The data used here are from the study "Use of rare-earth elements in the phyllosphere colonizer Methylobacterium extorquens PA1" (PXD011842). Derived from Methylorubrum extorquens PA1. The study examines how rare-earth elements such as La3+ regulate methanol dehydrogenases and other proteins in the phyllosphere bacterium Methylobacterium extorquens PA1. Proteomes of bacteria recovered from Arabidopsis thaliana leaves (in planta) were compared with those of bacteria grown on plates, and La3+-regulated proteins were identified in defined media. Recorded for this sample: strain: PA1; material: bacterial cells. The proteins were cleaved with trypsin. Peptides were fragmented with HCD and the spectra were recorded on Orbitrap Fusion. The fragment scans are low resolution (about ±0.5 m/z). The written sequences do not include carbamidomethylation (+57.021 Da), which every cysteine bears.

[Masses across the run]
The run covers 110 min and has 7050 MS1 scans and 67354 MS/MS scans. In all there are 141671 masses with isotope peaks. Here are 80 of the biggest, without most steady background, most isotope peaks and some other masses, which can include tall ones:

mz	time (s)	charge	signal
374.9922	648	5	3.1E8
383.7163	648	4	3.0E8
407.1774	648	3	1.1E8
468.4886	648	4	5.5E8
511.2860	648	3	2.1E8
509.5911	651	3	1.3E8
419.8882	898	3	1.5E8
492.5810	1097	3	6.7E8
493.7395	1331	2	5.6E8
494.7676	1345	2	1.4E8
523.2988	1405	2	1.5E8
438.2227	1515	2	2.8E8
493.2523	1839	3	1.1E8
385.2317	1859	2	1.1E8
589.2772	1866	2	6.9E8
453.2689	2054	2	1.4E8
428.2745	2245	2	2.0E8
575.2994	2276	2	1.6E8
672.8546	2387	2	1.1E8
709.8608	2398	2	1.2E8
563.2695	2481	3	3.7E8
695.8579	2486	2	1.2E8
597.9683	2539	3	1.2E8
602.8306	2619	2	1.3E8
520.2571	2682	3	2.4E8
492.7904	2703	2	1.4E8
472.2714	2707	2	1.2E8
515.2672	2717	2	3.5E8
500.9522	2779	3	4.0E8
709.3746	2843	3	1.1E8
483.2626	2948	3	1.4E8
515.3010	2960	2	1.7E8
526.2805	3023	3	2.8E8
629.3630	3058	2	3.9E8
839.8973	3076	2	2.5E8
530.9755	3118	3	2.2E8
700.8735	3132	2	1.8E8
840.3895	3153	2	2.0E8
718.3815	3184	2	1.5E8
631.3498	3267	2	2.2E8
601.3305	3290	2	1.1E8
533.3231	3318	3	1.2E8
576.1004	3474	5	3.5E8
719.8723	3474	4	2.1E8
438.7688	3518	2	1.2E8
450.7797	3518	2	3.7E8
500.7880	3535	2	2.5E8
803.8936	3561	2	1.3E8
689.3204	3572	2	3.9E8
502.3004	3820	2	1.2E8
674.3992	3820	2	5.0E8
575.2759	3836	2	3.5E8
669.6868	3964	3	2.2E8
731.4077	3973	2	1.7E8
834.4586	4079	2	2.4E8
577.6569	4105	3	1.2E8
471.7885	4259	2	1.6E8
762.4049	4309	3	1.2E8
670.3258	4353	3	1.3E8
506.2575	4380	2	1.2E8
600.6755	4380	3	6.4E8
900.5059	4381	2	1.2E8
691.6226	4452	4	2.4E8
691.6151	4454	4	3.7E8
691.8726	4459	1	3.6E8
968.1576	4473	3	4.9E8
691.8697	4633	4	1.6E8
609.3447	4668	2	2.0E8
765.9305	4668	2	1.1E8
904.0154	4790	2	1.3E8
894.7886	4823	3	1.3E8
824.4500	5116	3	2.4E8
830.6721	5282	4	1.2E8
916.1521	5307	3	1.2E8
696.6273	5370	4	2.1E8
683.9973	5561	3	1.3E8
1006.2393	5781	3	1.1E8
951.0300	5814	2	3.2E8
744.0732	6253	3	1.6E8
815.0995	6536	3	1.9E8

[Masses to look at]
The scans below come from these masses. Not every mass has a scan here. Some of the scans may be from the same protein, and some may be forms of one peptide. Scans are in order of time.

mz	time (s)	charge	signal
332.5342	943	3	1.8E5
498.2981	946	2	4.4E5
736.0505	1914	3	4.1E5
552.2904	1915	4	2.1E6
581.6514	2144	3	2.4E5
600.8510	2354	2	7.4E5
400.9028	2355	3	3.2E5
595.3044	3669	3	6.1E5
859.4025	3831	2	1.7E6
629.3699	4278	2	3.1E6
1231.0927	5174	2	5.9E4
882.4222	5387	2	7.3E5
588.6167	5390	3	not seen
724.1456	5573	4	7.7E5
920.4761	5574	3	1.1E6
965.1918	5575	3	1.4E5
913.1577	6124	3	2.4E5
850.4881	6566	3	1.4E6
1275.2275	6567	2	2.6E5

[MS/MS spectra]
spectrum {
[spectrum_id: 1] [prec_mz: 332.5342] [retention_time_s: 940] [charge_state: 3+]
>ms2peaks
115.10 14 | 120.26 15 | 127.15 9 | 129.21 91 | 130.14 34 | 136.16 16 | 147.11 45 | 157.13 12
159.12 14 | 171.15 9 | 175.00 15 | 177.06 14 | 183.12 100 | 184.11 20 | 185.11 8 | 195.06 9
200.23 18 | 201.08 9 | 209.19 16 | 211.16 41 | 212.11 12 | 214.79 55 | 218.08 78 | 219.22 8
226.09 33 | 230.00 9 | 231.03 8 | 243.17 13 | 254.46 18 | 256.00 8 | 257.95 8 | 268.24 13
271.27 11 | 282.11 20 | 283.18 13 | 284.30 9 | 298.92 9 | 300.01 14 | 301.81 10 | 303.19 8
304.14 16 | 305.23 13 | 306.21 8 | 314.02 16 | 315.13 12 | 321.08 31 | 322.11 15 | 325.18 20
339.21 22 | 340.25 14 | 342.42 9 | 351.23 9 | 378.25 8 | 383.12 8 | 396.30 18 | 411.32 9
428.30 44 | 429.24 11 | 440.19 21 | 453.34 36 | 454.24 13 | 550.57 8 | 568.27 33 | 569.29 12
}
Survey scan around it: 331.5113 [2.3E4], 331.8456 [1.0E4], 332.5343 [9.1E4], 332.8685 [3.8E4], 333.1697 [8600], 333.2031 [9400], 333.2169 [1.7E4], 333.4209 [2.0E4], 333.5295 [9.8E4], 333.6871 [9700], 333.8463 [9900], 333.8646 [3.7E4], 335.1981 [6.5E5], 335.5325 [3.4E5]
ID: KPIGGDPIAK (confidence 0.99)
Ion assignments: 218.08 -> y(2); 214.79 -> y(4)^2; 147.11 -> y(1); 428.30 -> y(4); 453.34 -> b(5); 568.27 -> b(6); 226.09 -> b(2); 339.21 -> b(3); 396.30 -> b(4); 454.24 -> b(5) isotope; 569.29 -> b(6) isotope; 429.24 -> y(4) isotope; 378.25 -> b(4)-H2O

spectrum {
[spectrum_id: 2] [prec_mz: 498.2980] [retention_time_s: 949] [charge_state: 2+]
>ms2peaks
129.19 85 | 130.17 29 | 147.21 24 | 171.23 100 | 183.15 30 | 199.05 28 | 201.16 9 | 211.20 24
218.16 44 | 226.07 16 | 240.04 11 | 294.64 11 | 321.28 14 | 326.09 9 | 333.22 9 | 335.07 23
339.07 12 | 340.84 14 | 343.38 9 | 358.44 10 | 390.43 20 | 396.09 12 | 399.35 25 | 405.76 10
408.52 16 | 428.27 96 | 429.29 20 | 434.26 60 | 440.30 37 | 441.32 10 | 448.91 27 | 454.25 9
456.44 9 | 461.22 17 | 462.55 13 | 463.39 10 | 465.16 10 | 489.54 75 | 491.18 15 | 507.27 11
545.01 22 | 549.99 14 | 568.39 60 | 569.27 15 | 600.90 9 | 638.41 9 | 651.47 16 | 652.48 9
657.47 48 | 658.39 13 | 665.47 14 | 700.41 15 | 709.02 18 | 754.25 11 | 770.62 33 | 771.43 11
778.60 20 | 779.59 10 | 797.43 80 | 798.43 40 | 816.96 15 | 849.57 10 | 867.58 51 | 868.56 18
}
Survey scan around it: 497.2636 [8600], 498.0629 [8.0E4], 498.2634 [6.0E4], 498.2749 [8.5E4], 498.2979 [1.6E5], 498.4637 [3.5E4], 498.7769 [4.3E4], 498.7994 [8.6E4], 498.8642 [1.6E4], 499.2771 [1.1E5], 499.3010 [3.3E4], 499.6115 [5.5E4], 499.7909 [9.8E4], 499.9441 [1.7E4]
Same neutral mass as scan 1, at another charge and at about the same time. Shared peaks include scan 1's b(2), b(6), y(1), y(2) and y(4).
ID: KPIGGDPIAK (confidence 0.99)
Ion assignments: 428.27 -> y(4); 129.19 -> y(1)-H2O; 489.54 -> precursor-H2O^2; 568.39 -> b(6); 434.26 -> y(9)^2; 867.58 -> y(9); 657.47 -> y(7); 218.16 -> y(2); 770.62 -> y(8); 147.21 -> y(1); 778.60 -> b(8); 429.29 -> y(4) isotope; 868.56 -> y(9) isotope; 226.07 -> b(2); 569.27 -> b(6) isotope; 321.28 -> b(3)-H2O; 665.47 -> b(7); 658.39 -> y(7) isotope; 771.43 -> y(8) isotope; 779.59 -> b(8) isotope; 849.57 -> b(9); 201.16 -> y(2)-NH3

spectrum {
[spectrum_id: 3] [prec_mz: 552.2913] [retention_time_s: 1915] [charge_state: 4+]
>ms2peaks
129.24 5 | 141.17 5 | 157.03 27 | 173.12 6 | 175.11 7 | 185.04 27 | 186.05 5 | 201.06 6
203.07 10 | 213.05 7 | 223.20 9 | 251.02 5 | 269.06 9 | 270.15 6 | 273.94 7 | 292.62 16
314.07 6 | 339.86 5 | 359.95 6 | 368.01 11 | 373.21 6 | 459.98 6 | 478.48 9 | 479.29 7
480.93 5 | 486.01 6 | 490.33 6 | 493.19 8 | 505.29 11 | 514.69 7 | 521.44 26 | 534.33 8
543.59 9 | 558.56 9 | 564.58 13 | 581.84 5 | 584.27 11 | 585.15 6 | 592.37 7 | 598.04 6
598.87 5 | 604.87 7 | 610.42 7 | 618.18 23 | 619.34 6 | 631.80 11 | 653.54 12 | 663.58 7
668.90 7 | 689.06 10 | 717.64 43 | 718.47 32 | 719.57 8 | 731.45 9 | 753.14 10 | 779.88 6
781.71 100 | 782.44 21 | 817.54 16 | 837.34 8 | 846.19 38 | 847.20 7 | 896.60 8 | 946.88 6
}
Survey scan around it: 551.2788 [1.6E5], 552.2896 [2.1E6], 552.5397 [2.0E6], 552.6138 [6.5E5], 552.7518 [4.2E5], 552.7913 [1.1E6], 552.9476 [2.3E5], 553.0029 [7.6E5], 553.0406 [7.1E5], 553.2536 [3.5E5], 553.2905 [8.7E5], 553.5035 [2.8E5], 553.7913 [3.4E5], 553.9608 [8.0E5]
ID: LAETTEGAGAAPRPYHPLAGAR (confidence 0.99)
Ion assignments: 781.71 -> y(16)^2; 717.64 -> y(14)^2; 846.19 -> y(17)^2; 185.04 -> b(2); 157.03 -> y(1)-H2O or a(2); 521.44 -> y(16)^3; 618.18 -> y(11)^2; 292.62 -> y(6)^2; 564.58 -> y(17)^3; 653.54 -> y(12)^2; 631.80 -> y(19)^3; 584.27 -> y(6); 689.06 -> y(13)^2; 753.14 -> y(15)^2; 896.60 -> y(18)^2; 175.11 -> y(1); 314.07 -> b(3)

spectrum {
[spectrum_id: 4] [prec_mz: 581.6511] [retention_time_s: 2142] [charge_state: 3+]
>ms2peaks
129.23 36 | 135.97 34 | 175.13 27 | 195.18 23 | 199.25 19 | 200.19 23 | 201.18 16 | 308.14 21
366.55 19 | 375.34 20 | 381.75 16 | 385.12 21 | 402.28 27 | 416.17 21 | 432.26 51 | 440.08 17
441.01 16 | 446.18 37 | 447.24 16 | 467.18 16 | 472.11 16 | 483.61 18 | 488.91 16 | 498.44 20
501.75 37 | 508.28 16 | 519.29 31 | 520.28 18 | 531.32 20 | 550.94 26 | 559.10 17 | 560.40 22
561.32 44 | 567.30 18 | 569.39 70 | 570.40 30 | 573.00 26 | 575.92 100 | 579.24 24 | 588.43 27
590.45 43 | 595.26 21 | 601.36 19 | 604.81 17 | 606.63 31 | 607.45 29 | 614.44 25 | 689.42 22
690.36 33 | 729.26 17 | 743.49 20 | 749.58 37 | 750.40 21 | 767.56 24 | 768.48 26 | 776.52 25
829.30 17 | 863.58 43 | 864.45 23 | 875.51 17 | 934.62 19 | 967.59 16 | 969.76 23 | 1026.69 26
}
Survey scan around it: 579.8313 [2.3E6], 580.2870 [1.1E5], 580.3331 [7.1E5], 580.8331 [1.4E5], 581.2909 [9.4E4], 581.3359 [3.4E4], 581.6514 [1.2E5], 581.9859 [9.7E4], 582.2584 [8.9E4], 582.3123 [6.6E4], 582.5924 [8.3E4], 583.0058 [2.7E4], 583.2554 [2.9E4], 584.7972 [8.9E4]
ID: RIDLAPTLSSKDAAER (confidence 0.99)
Ion assignments: 575.92 -> precursor-H2O^3; 569.39 -> b(5); 432.26 -> y(8)^2; 561.32 -> y(5); 863.58 -> y(8); 446.18 -> y(4); 129.23 -> a(1); 135.97 -> b(2)^2; 570.40 -> b(5) isotope; 175.13 -> y(1); 776.52 -> y(7); 767.56 -> b(7); 864.45 -> y(8) isotope; 689.42 -> y(6); 416.17 -> y(12)^3; 385.12 -> b(3); 498.44 -> b(4); 375.34 -> y(3); 488.91 -> y(9)^2; 967.59 -> b(9)

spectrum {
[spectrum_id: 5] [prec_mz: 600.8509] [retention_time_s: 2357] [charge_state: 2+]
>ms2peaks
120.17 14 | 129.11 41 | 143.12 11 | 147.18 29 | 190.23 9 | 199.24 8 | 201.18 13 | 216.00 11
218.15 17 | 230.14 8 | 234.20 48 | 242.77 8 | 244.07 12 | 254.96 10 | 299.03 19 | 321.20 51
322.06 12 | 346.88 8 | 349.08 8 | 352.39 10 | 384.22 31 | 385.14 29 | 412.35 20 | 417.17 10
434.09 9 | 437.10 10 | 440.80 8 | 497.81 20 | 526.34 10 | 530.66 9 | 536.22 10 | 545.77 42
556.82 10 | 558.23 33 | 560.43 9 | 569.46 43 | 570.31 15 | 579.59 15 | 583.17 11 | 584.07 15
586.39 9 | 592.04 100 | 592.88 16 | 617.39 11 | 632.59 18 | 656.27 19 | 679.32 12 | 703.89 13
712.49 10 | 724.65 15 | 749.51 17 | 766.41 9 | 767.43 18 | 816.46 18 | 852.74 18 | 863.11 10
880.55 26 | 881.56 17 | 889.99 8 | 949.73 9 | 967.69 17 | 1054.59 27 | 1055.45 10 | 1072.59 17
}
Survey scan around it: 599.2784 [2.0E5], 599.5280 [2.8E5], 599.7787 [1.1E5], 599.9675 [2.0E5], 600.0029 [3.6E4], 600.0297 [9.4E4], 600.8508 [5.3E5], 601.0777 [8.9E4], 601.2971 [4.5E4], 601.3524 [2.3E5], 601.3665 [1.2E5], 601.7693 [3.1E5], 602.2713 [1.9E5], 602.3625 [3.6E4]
Against scan 4, this peptide measures about 542.24 Da lighter. Shared peaks include scan 4's b(5), b(7) and b(9). Moved by the same mass: that scan's y(6) to 147.18 (y(1) here), y(7) to 234.20 (y(2) here), y(8) to 321.20 (y(3) here).
ID: RIDLAPTLSSK (confidence 0.99)
Ion assignments: 592.04 -> precursor-H2O^2; 321.20 -> y(3); 234.20 -> y(2); 569.46 -> b(5); 129.11 -> a(1); 384.22 -> b(7)^2; 147.18 -> y(1); 1054.59 -> b(10); 880.55 -> b(8); 767.43 -> b(7); 816.46 -> y(8); 749.51 -> b(7)-H2O; 881.56 -> b(8) isotope; 967.69 -> b(9); 570.31 -> b(5) isotope; 352.39 -> y(7)^2; 1055.45 -> b(10) isotope

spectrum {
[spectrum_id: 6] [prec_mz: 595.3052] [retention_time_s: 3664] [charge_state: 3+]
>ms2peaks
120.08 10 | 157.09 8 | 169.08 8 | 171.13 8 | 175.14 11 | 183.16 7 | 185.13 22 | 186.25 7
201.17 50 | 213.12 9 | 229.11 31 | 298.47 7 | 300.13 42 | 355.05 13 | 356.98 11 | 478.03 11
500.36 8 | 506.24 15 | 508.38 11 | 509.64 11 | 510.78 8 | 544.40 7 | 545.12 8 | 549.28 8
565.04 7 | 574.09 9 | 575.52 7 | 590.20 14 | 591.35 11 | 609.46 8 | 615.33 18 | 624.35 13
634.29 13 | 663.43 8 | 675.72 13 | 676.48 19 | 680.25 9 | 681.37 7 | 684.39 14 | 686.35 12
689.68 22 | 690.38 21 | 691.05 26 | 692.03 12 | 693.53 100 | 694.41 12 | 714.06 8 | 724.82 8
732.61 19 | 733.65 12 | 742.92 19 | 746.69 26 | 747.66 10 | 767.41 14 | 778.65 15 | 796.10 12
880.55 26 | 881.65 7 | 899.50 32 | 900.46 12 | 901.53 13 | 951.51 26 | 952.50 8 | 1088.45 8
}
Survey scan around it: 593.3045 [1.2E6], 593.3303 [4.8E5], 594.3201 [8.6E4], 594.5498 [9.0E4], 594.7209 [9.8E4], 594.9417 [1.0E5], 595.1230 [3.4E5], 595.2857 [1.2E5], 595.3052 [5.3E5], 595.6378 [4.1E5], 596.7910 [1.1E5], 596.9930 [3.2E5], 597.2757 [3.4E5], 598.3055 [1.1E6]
ID: DLAVPAEHAISGDGLYR (confidence 0.99)
Ion assignments: 693.53 -> y(13)^2; 201.17 -> a(2); 300.13 -> b(3); 229.11 -> b(2); 880.55 -> y(8); 951.51 -> y(9); 742.92 -> y(14)^2; 778.65 -> y(15)^2; 684.39 -> y(13)-H2O^2; 767.41 -> y(7); 175.14 -> y(1); 508.38 -> y(4); 680.25 -> y(6); 609.46 -> y(11)^2; 500.36 -> b(10)-H2O^2; 1088.45 -> y(10); 952.50 -> y(9) isotope; 549.28 -> b(6)-H2O; 157.09 -> y(1)-H2O; 545.12 -> y(10)^2; 663.43 -> y(6)-NH3; 881.65 -> y(8) isotope

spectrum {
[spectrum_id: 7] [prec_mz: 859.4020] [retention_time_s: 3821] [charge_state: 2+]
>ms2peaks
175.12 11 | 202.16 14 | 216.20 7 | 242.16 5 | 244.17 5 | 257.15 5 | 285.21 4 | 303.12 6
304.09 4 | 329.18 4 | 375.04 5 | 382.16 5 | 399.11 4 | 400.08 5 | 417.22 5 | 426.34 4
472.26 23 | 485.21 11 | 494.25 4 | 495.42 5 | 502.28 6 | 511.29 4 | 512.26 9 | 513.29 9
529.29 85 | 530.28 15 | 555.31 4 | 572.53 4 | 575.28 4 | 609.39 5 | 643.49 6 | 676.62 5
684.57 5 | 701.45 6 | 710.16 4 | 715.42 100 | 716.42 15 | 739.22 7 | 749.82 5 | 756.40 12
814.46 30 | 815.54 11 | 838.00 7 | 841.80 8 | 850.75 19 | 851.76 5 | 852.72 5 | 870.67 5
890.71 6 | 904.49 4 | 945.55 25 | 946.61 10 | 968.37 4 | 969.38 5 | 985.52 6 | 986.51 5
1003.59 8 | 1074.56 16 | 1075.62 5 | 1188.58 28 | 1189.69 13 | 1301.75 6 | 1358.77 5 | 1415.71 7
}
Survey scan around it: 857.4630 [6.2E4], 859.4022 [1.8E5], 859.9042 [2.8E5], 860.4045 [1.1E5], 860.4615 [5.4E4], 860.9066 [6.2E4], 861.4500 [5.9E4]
ID: SNTGGLNEMVWGPAER (confidence 0.99)
Ion assignments: 715.42 -> y(6); 529.29 -> y(5); 814.46 -> y(7); 1188.58 -> y(10); 945.55 -> y(8); 472.26 -> y(4); 850.75 -> precursor-H2O^2; 1074.56 -> y(9); 716.42 -> y(6) isotope; 530.28 -> b(6); 202.16 -> b(2); 1189.69 -> y(10) isotope; 756.40 -> b(8)-NH3; 815.54 -> y(7) isotope; 175.12 -> y(1); 946.61 -> y(8) isotope; 513.29 -> b(6)-NH3; 512.26 -> b(6)-H2O or y(5)-NH3; 1003.59 -> b(10); 1415.71 -> y(13); 1301.75 -> y(11); 502.28 -> a(6); 303.12 -> b(3); 985.52 -> b(10)-H2O; 1358.77 -> y(12); 400.08 -> b(5)-NH3; 1075.62 -> y(9) isotope; 417.22 -> b(5); 904.49 -> b(9); 399.11 -> b(5)-H2O; 285.21 -> b(3)-H2O; 511.29 -> y(5)-H2O

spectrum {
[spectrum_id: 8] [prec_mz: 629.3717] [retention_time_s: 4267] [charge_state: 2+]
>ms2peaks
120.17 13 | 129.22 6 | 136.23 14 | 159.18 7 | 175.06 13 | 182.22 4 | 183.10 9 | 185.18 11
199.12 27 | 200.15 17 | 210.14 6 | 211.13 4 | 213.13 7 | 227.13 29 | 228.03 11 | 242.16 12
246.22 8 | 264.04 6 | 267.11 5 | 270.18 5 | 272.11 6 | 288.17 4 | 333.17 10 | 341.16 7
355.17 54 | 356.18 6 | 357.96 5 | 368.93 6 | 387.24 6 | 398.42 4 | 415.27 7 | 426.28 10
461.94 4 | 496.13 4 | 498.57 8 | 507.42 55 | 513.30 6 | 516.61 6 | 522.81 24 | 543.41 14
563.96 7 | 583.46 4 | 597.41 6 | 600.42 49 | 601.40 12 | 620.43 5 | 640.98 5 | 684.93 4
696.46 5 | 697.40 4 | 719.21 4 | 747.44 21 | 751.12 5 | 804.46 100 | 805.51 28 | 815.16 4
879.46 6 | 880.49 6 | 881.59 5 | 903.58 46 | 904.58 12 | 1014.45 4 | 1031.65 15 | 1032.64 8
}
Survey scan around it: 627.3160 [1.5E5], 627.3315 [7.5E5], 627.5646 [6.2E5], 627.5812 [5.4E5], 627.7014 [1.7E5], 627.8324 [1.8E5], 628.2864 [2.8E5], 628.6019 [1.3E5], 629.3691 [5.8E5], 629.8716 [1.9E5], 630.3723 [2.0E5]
ID: ILQVGFGPLSAR (confidence 0.99)
Ion assignments: 804.46 -> y(8); 507.42 -> y(10)-H2O^2; 355.17 -> b(3); 600.42 -> y(6); 903.58 -> y(9); 227.13 -> b(2); 805.51 -> y(8) isotope; 199.12 -> a(2); 747.44 -> y(7); 1031.65 -> y(10); 543.41 -> y(5); 120.17 -> imm F; 175.06 -> y(1); 904.58 -> y(9) isotope; 601.40 -> y(6) isotope; 333.17 -> y(3); 426.28 -> a(4); 246.22 -> y(2); 1032.64 -> y(10) isotope; 356.18 -> b(3) isotope; 620.43 -> precursor-H2O^2; 583.46 -> y(6)-NH3

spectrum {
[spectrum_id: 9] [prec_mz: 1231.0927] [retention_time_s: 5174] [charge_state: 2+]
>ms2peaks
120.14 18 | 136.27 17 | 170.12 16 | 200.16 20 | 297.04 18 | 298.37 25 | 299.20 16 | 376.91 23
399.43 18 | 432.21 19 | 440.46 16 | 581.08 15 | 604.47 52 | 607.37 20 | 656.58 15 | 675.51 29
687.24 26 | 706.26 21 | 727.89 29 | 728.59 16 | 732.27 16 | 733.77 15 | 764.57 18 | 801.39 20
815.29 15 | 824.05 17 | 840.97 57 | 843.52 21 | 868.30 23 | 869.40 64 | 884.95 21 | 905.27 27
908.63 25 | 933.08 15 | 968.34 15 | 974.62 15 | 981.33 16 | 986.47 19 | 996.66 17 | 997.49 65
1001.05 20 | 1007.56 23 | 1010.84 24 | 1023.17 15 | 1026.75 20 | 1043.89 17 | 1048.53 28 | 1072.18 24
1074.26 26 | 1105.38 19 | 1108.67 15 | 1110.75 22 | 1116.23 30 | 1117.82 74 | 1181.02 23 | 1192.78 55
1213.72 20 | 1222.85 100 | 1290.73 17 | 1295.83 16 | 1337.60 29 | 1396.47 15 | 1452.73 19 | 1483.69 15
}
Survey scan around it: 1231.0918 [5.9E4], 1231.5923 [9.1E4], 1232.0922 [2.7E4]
ID: NLSYFGVDLDQVLQHQGEDGAR (confidence 0.98)
Ion assignments: 1117.82 -> y(20)^2; 997.49 -> y(9); 869.40 -> y(8); 840.97 -> y(15)^2; 604.47 -> y(6); 1337.60 -> y(12); 1074.26 -> y(19)^2; 298.37 -> b(3)-NH3; 1110.75 -> y(10); 607.37 -> b(5)-H2O; 200.16 -> a(2); 1452.73 -> y(13); 120.14 -> imm F; 764.57 -> b(7)-NH3; 136.27 -> imm Y; 732.27 -> y(7); 1108.67 -> b(20)^2 or y(20)-H2O^2

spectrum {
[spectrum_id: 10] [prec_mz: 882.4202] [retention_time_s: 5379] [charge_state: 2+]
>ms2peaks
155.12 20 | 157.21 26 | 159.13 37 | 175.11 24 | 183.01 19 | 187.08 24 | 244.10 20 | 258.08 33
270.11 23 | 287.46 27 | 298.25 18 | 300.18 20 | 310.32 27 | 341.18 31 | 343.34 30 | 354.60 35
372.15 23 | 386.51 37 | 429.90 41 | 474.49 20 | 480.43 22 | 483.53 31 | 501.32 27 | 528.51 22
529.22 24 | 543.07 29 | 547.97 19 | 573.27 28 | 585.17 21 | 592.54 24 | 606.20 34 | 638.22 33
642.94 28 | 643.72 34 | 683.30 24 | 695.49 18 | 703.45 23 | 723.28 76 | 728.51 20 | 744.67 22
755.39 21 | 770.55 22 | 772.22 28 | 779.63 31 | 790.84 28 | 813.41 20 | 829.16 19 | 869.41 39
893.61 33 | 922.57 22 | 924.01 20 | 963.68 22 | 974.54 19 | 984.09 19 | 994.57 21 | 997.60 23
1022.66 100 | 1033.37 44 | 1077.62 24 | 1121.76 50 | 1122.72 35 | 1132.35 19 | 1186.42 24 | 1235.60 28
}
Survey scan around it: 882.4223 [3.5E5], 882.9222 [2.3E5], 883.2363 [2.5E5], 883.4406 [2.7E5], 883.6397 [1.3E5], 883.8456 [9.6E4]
ID: DAGGEAAAVEAGVWAFSR (confidence 0.98)
Ion assignments: 1022.66 -> y(9); 1121.76 -> y(10); 1122.72 -> y(10) isotope; 893.61 -> y(8); 501.32 -> b(6); 157.21 -> y(1)-H2O; 187.08 -> b(2); 175.11 -> y(1); 480.43 -> y(4); 244.10 -> b(3)

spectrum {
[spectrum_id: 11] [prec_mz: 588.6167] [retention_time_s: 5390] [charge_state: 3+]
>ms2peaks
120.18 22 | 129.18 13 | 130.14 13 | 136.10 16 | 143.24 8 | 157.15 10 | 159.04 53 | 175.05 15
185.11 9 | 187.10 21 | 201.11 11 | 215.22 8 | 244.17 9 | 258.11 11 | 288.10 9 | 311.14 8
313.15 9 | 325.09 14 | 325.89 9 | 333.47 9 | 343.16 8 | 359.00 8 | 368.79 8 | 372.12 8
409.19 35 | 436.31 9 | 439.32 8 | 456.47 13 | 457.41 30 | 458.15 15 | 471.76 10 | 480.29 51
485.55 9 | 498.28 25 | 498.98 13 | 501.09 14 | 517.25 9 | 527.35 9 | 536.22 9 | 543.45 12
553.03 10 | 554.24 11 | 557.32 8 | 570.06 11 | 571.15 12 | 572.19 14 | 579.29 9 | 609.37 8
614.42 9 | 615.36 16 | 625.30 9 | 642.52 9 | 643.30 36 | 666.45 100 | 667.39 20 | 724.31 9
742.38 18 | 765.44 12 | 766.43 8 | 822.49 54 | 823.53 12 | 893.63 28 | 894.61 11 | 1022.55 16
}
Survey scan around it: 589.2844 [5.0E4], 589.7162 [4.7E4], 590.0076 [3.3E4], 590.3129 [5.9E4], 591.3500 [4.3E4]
The same neutral mass as scan 10, in a different charge state and at about the same time. Recurring here: that scan's b(2), b(3), y(1), y(4), y(8) and y(9).
ID: DAGGEAAAVEAGVWAFSR (confidence 0.99)
Ion assignments: 666.45 -> y(5); 822.49 -> y(7); 159.04 -> imm W; 480.29 -> y(4); 643.30 -> b(8); 409.19 -> y(3); 893.63 -> y(8); 120.18 -> imm F; 187.10 -> b(2); 667.39 -> y(5) isotope; 742.38 -> b(9); 1022.55 -> y(9); 175.05 -> y(1); 572.19 -> b(7); 765.44 -> y(6); 823.53 -> y(7) isotope; 894.61 -> y(8) isotope; 554.24 -> b(7)-H2O; 471.76 -> b(11)^2; 157.15 -> y(1)-H2O; 625.30 -> b(8)-H2O; 724.31 -> b(9)-H2O; 436.31 -> b(10)^2; 244.17 -> b(3)

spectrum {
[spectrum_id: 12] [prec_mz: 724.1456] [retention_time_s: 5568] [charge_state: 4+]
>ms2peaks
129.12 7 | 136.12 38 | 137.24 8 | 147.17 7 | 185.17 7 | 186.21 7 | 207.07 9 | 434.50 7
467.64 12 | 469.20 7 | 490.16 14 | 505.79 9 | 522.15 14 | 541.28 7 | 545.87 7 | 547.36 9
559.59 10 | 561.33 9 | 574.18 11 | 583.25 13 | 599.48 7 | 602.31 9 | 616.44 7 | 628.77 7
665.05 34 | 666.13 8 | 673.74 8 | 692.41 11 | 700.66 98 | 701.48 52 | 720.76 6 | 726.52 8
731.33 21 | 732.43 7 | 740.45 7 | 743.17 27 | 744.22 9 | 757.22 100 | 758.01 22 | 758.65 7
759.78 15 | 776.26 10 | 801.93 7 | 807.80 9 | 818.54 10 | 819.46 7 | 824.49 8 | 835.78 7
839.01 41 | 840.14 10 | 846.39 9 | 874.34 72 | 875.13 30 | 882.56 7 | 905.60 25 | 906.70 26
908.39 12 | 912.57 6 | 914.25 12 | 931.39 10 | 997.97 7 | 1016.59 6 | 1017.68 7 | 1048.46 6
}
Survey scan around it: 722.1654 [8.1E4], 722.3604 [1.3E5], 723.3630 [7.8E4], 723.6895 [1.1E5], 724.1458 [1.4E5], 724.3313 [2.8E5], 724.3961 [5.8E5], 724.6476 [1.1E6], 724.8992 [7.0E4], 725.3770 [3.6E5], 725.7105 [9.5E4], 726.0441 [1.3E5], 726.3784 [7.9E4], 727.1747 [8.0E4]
ID: RLPAALHPWATNALYALESSGLATLEK (confidence 0.99)
Ion assignments: 757.22 -> b(14)^2; 700.66 -> b(13)^2; 874.34 -> b(16)^2; 136.12 -> imm Y; 665.05 -> b(12)^2; 905.60 -> y(9); 731.33 -> y(7); 490.16 -> y(4); 522.15 -> b(9)^2; 583.25 -> b(16)^3; 467.64 -> b(13)^3; 559.59 -> b(15)^3; 818.54 -> y(8); 561.33 -> y(5); 732.43 -> y(7) isotope; 147.17 -> y(1); 1016.59 -> y(10)-H2O

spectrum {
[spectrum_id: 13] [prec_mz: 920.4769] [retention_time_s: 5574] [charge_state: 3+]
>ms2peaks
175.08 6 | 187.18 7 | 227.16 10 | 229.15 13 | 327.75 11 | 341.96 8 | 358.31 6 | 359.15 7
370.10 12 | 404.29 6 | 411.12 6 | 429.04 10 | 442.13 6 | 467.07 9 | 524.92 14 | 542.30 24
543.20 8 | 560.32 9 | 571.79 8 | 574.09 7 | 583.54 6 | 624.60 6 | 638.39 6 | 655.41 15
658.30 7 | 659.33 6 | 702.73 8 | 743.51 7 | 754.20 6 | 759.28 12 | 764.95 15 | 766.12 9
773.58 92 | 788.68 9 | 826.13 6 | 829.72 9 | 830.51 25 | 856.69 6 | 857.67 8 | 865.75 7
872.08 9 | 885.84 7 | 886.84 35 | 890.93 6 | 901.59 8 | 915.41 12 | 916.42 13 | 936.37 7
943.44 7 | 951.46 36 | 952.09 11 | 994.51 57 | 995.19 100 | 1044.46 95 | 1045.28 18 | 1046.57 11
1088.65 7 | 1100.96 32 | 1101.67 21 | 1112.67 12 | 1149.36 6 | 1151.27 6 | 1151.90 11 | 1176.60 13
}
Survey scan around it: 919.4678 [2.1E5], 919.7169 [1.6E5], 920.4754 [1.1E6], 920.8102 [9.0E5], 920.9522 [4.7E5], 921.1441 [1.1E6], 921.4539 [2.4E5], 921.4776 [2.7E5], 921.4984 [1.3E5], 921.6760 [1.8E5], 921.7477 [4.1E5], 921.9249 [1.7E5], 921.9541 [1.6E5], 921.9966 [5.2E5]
ID: IDETTIVSELIPAESDDRYGLVPAR (confidence 0.99)
Ion assignments: 1044.46 -> y(19)^2; 773.58 -> y(14)^2; 994.51 -> y(18)^2; 951.46 -> y(17)^2; 886.84 -> y(16)^2; 1100.96 -> y(20)^2; 542.30 -> b(5)-H2O; 1101.67 -> b(10); 655.41 -> b(6)-H2O; 229.15 -> b(2); 915.41 -> b(17)^2; 1046.57 -> y(9); 560.32 -> b(5); 543.20 -> b(5)-H2O isotope; 857.67 -> b(16)^2; 175.08 -> y(1); 358.31 -> b(3)

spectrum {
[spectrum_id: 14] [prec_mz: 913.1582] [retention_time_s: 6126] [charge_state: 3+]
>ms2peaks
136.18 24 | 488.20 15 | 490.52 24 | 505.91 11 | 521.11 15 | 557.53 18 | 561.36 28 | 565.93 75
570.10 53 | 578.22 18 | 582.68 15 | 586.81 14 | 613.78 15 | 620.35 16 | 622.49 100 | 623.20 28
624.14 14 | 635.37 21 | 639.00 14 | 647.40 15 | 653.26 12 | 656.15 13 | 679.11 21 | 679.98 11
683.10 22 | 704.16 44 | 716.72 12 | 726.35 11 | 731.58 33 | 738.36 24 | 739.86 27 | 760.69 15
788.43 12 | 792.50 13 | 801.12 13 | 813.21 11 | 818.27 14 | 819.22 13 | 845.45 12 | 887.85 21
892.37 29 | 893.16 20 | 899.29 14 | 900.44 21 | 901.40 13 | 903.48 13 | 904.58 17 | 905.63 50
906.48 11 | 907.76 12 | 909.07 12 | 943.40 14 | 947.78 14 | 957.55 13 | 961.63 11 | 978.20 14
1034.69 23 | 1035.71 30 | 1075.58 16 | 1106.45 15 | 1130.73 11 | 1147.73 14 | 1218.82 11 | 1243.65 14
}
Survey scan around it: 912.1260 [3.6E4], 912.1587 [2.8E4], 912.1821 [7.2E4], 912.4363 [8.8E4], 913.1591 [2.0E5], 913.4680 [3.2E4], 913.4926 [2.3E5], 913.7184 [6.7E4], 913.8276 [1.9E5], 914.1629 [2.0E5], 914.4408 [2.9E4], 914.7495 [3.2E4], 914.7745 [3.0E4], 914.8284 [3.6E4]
Relative to scan 12, the neutral mass is about 156.10 Da lighter. The peaks in common include scan 12's y(4), y(5), y(7) and y(9). Moved by the same mass, divided by the ion's charge: that scan's b(13)^2 to 622.49 (b(12)^2 here), b(14)^2 to 679.11 (b(13)^2 here).
ID: LPAALHPWATNALYALESSGLATLEK (confidence 0.90)
Ion assignments: 622.49 -> b(12)^2; 905.63 -> y(9); 731.58 -> y(7); 561.36 -> y(5); 490.52 -> y(4); 136.18 -> imm Y; 1034.69 -> y(10); 679.11 -> b(13)^2; 760.69 -> b(14)^2; 1147.73 -> y(11); 1243.65 -> b(12); 957.55 -> b(9); 1218.82 -> y(12); 1130.73 -> y(11)-NH3; 906.48 -> y(9) isotope

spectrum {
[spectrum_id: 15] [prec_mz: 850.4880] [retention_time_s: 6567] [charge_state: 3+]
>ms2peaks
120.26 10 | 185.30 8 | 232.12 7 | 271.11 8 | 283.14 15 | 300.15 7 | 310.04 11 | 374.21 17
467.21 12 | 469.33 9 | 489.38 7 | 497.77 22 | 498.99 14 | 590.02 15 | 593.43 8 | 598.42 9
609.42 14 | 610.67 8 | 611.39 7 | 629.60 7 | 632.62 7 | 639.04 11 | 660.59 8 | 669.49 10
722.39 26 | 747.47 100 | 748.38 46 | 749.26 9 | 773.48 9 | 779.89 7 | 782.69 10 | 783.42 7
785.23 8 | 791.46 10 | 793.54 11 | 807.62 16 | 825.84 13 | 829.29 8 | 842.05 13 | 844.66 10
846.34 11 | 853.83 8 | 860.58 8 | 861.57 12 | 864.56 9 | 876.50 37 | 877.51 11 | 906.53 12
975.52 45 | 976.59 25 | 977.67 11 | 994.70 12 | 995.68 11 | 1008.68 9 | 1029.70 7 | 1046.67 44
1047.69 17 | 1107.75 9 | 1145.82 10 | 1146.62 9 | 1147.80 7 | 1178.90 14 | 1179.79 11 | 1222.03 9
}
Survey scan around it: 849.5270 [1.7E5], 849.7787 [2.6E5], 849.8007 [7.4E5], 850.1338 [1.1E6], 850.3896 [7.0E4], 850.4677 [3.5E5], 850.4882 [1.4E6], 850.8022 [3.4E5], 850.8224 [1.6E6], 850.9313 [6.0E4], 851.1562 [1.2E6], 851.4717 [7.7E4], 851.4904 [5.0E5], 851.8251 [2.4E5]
ID: ALPGQLAAALASGGLLVAVEPGASLFR (confidence 0.99)
Ion assignments: 747.47 -> y(7); 748.38 -> y(7) isotope; 975.52 -> y(9); 1046.67 -> y(10); 876.50 -> y(8); 722.39 -> b(8); 976.59 -> y(9) isotope; 1047.69 -> y(10) isotope; 374.21 -> y(7)^2; 590.02 -> b(14)^2; 467.21 -> b(5); 906.53 -> b(10); 877.51 -> y(8) isotope; 793.54 -> b(9); 120.26 -> imm F; 1145.82 -> y(11); 844.66 -> precursor-H2O^3; 185.30 -> b(2); 593.43 -> y(5); 489.38 -> b(11)^2; 1029.70 -> y(10)-NH3

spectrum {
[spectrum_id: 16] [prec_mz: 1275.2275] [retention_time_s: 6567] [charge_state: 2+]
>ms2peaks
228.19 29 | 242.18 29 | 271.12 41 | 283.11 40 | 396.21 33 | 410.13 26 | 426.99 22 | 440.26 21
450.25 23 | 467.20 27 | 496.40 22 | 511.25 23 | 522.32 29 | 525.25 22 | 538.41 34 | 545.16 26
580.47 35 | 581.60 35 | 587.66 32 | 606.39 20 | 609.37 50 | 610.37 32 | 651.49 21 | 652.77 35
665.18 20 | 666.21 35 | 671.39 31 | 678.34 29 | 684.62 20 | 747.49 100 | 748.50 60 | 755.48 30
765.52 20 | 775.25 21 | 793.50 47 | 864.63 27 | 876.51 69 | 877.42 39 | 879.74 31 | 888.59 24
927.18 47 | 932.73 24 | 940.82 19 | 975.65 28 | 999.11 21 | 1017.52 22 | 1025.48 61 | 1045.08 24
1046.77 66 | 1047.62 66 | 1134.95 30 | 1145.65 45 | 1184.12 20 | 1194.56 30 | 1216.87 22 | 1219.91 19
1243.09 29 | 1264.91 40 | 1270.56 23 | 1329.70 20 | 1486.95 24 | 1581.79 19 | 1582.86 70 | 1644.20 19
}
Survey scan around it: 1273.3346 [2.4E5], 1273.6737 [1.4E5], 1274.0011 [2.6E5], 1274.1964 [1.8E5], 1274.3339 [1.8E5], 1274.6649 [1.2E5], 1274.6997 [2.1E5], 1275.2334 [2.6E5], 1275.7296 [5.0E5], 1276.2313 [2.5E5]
Same neutral mass as scan 15, in a different charge state and at about the same time. The peaks in common include scan 15's b(5), b(9), y(7), y(8), y(9) and y(11).
ID: ALPGQLAAALASGGLLVAVEPGASLFR (confidence 0.90)
Ion assignments: 747.49 -> y(7); 876.51 -> y(8); 1047.62 -> b(12)-NH3; 1046.77 -> y(10) or b(12)-H2O; 748.50 -> y(7) isotope; 793.50 -> b(9); 1145.65 -> y(11); 877.42 -> y(8) isotope; 580.47 -> b(6); 1134.95 -> y(24)^2; 522.32 -> y(4); 975.65 -> y(9); 467.20 -> b(5); 888.59 -> b(10)-H2O; 1486.95 -> b(17)-NH3; 450.25 -> b(5)-NH3; 651.49 -> b(7); 765.52 -> a(9)

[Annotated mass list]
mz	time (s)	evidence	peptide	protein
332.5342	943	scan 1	KPIGGDPIAK	SDR family NAD(P)-dependent oxidoreductase (A0AAX3WK37)
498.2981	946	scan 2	KPIGGDPIAK	SDR family NAD(P)-dependent oxidoreductase (A0AAX3WK37)
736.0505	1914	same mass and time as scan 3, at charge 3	LAETTEGAGAAPRPYHPLAGAR	SDR family NAD(P)-dependent oxidoreductase (A0AAX3WK37)
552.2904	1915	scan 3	LAETTEGAGAAPRPYHPLAGAR	SDR family NAD(P)-dependent oxidoreductase (A0AAX3WK37)
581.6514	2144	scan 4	RIDLAPTLSSKDAAER	SDR family NAD(P)-dependent oxidoreductase (A0AAX3WK37)
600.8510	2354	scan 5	RIDLAPTLSSK	SDR family NAD(P)-dependent oxidoreductase (A0AAX3WK37)
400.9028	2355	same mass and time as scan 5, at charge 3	RIDLAPTLSSK	SDR family NAD(P)-dependent oxidoreductase (A0AAX3WK37)
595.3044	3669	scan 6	DLAVPAEHAISGDGLYR	SDR family NAD(P)-dependent oxidoreductase (A0AAX3WK37)
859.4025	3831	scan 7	SNTGGLNEMVWGPAER	SDR family NAD(P)-dependent oxidoreductase (A0AAX3WK37)
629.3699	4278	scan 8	ILQVGFGPLSAR	SDR family NAD(P)-dependent oxidoreductase (A0AAX3WK37)
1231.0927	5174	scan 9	NLSYFGVDLDQVLQHQGEDGAR	SDR family NAD(P)-dependent oxidoreductase (A0AAX3WK37)
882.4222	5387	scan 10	DAGGEAAAVEAGVWAFSR	SDR family NAD(P)-dependent oxidoreductase (A0AAX3WK37)
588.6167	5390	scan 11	DAGGEAAAVEAGVWAFSR	SDR family NAD(P)-dependent oxidoreductase (A0AAX3WK37)
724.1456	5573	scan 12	RLPAALHPWATNALYALESSGLATLEK	SDR family NAD(P)-dependent oxidoreductase (A0AAX3WK37)
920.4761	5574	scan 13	IDETTIVSELIPAESDDRYGLVPAR	SDR family NAD(P)-dependent oxidoreductase (A0AAX3WK37)
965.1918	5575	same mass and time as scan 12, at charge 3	RLPAALHPWATNALYALESSGLATLEK	SDR family NAD(P)-dependent oxidoreductase (A0AAX3WK37)
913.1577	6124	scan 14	LPAALHPWATNALYALESSGLATLEK	SDR family NAD(P)-dependent oxidoreductase (A0AAX3WK37)
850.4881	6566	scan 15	ALPGQLAAALASGGLLVAVEPGASLFR	SDR family NAD(P)-dependent oxidoreductase (A0AAX3WK37)
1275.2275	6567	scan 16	ALPGQLAAALASGGLLVAVEPGASLFR	SDR family NAD(P)-dependent oxidoreductase (A0AAX3WK37)

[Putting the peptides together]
- Scans 1, 2, 3, 4, 5, 6, 7, 8, 9, 10, 11, 12, 13, 14, 15 and 16: 13 peptides of SDR family NAD(P)-dependent oxidoreductase (KEC54_10655, A0AAX3WK37, Methylorubrum extorquens). These scans cover residues 826-835, 875-896, 1014-1030, 1052-1076, 1243-1269, 1366-1377, 1439-1465, 1635-1652, 1665-1680, 1727-1742 and 1978-1999 of its 2468 residues.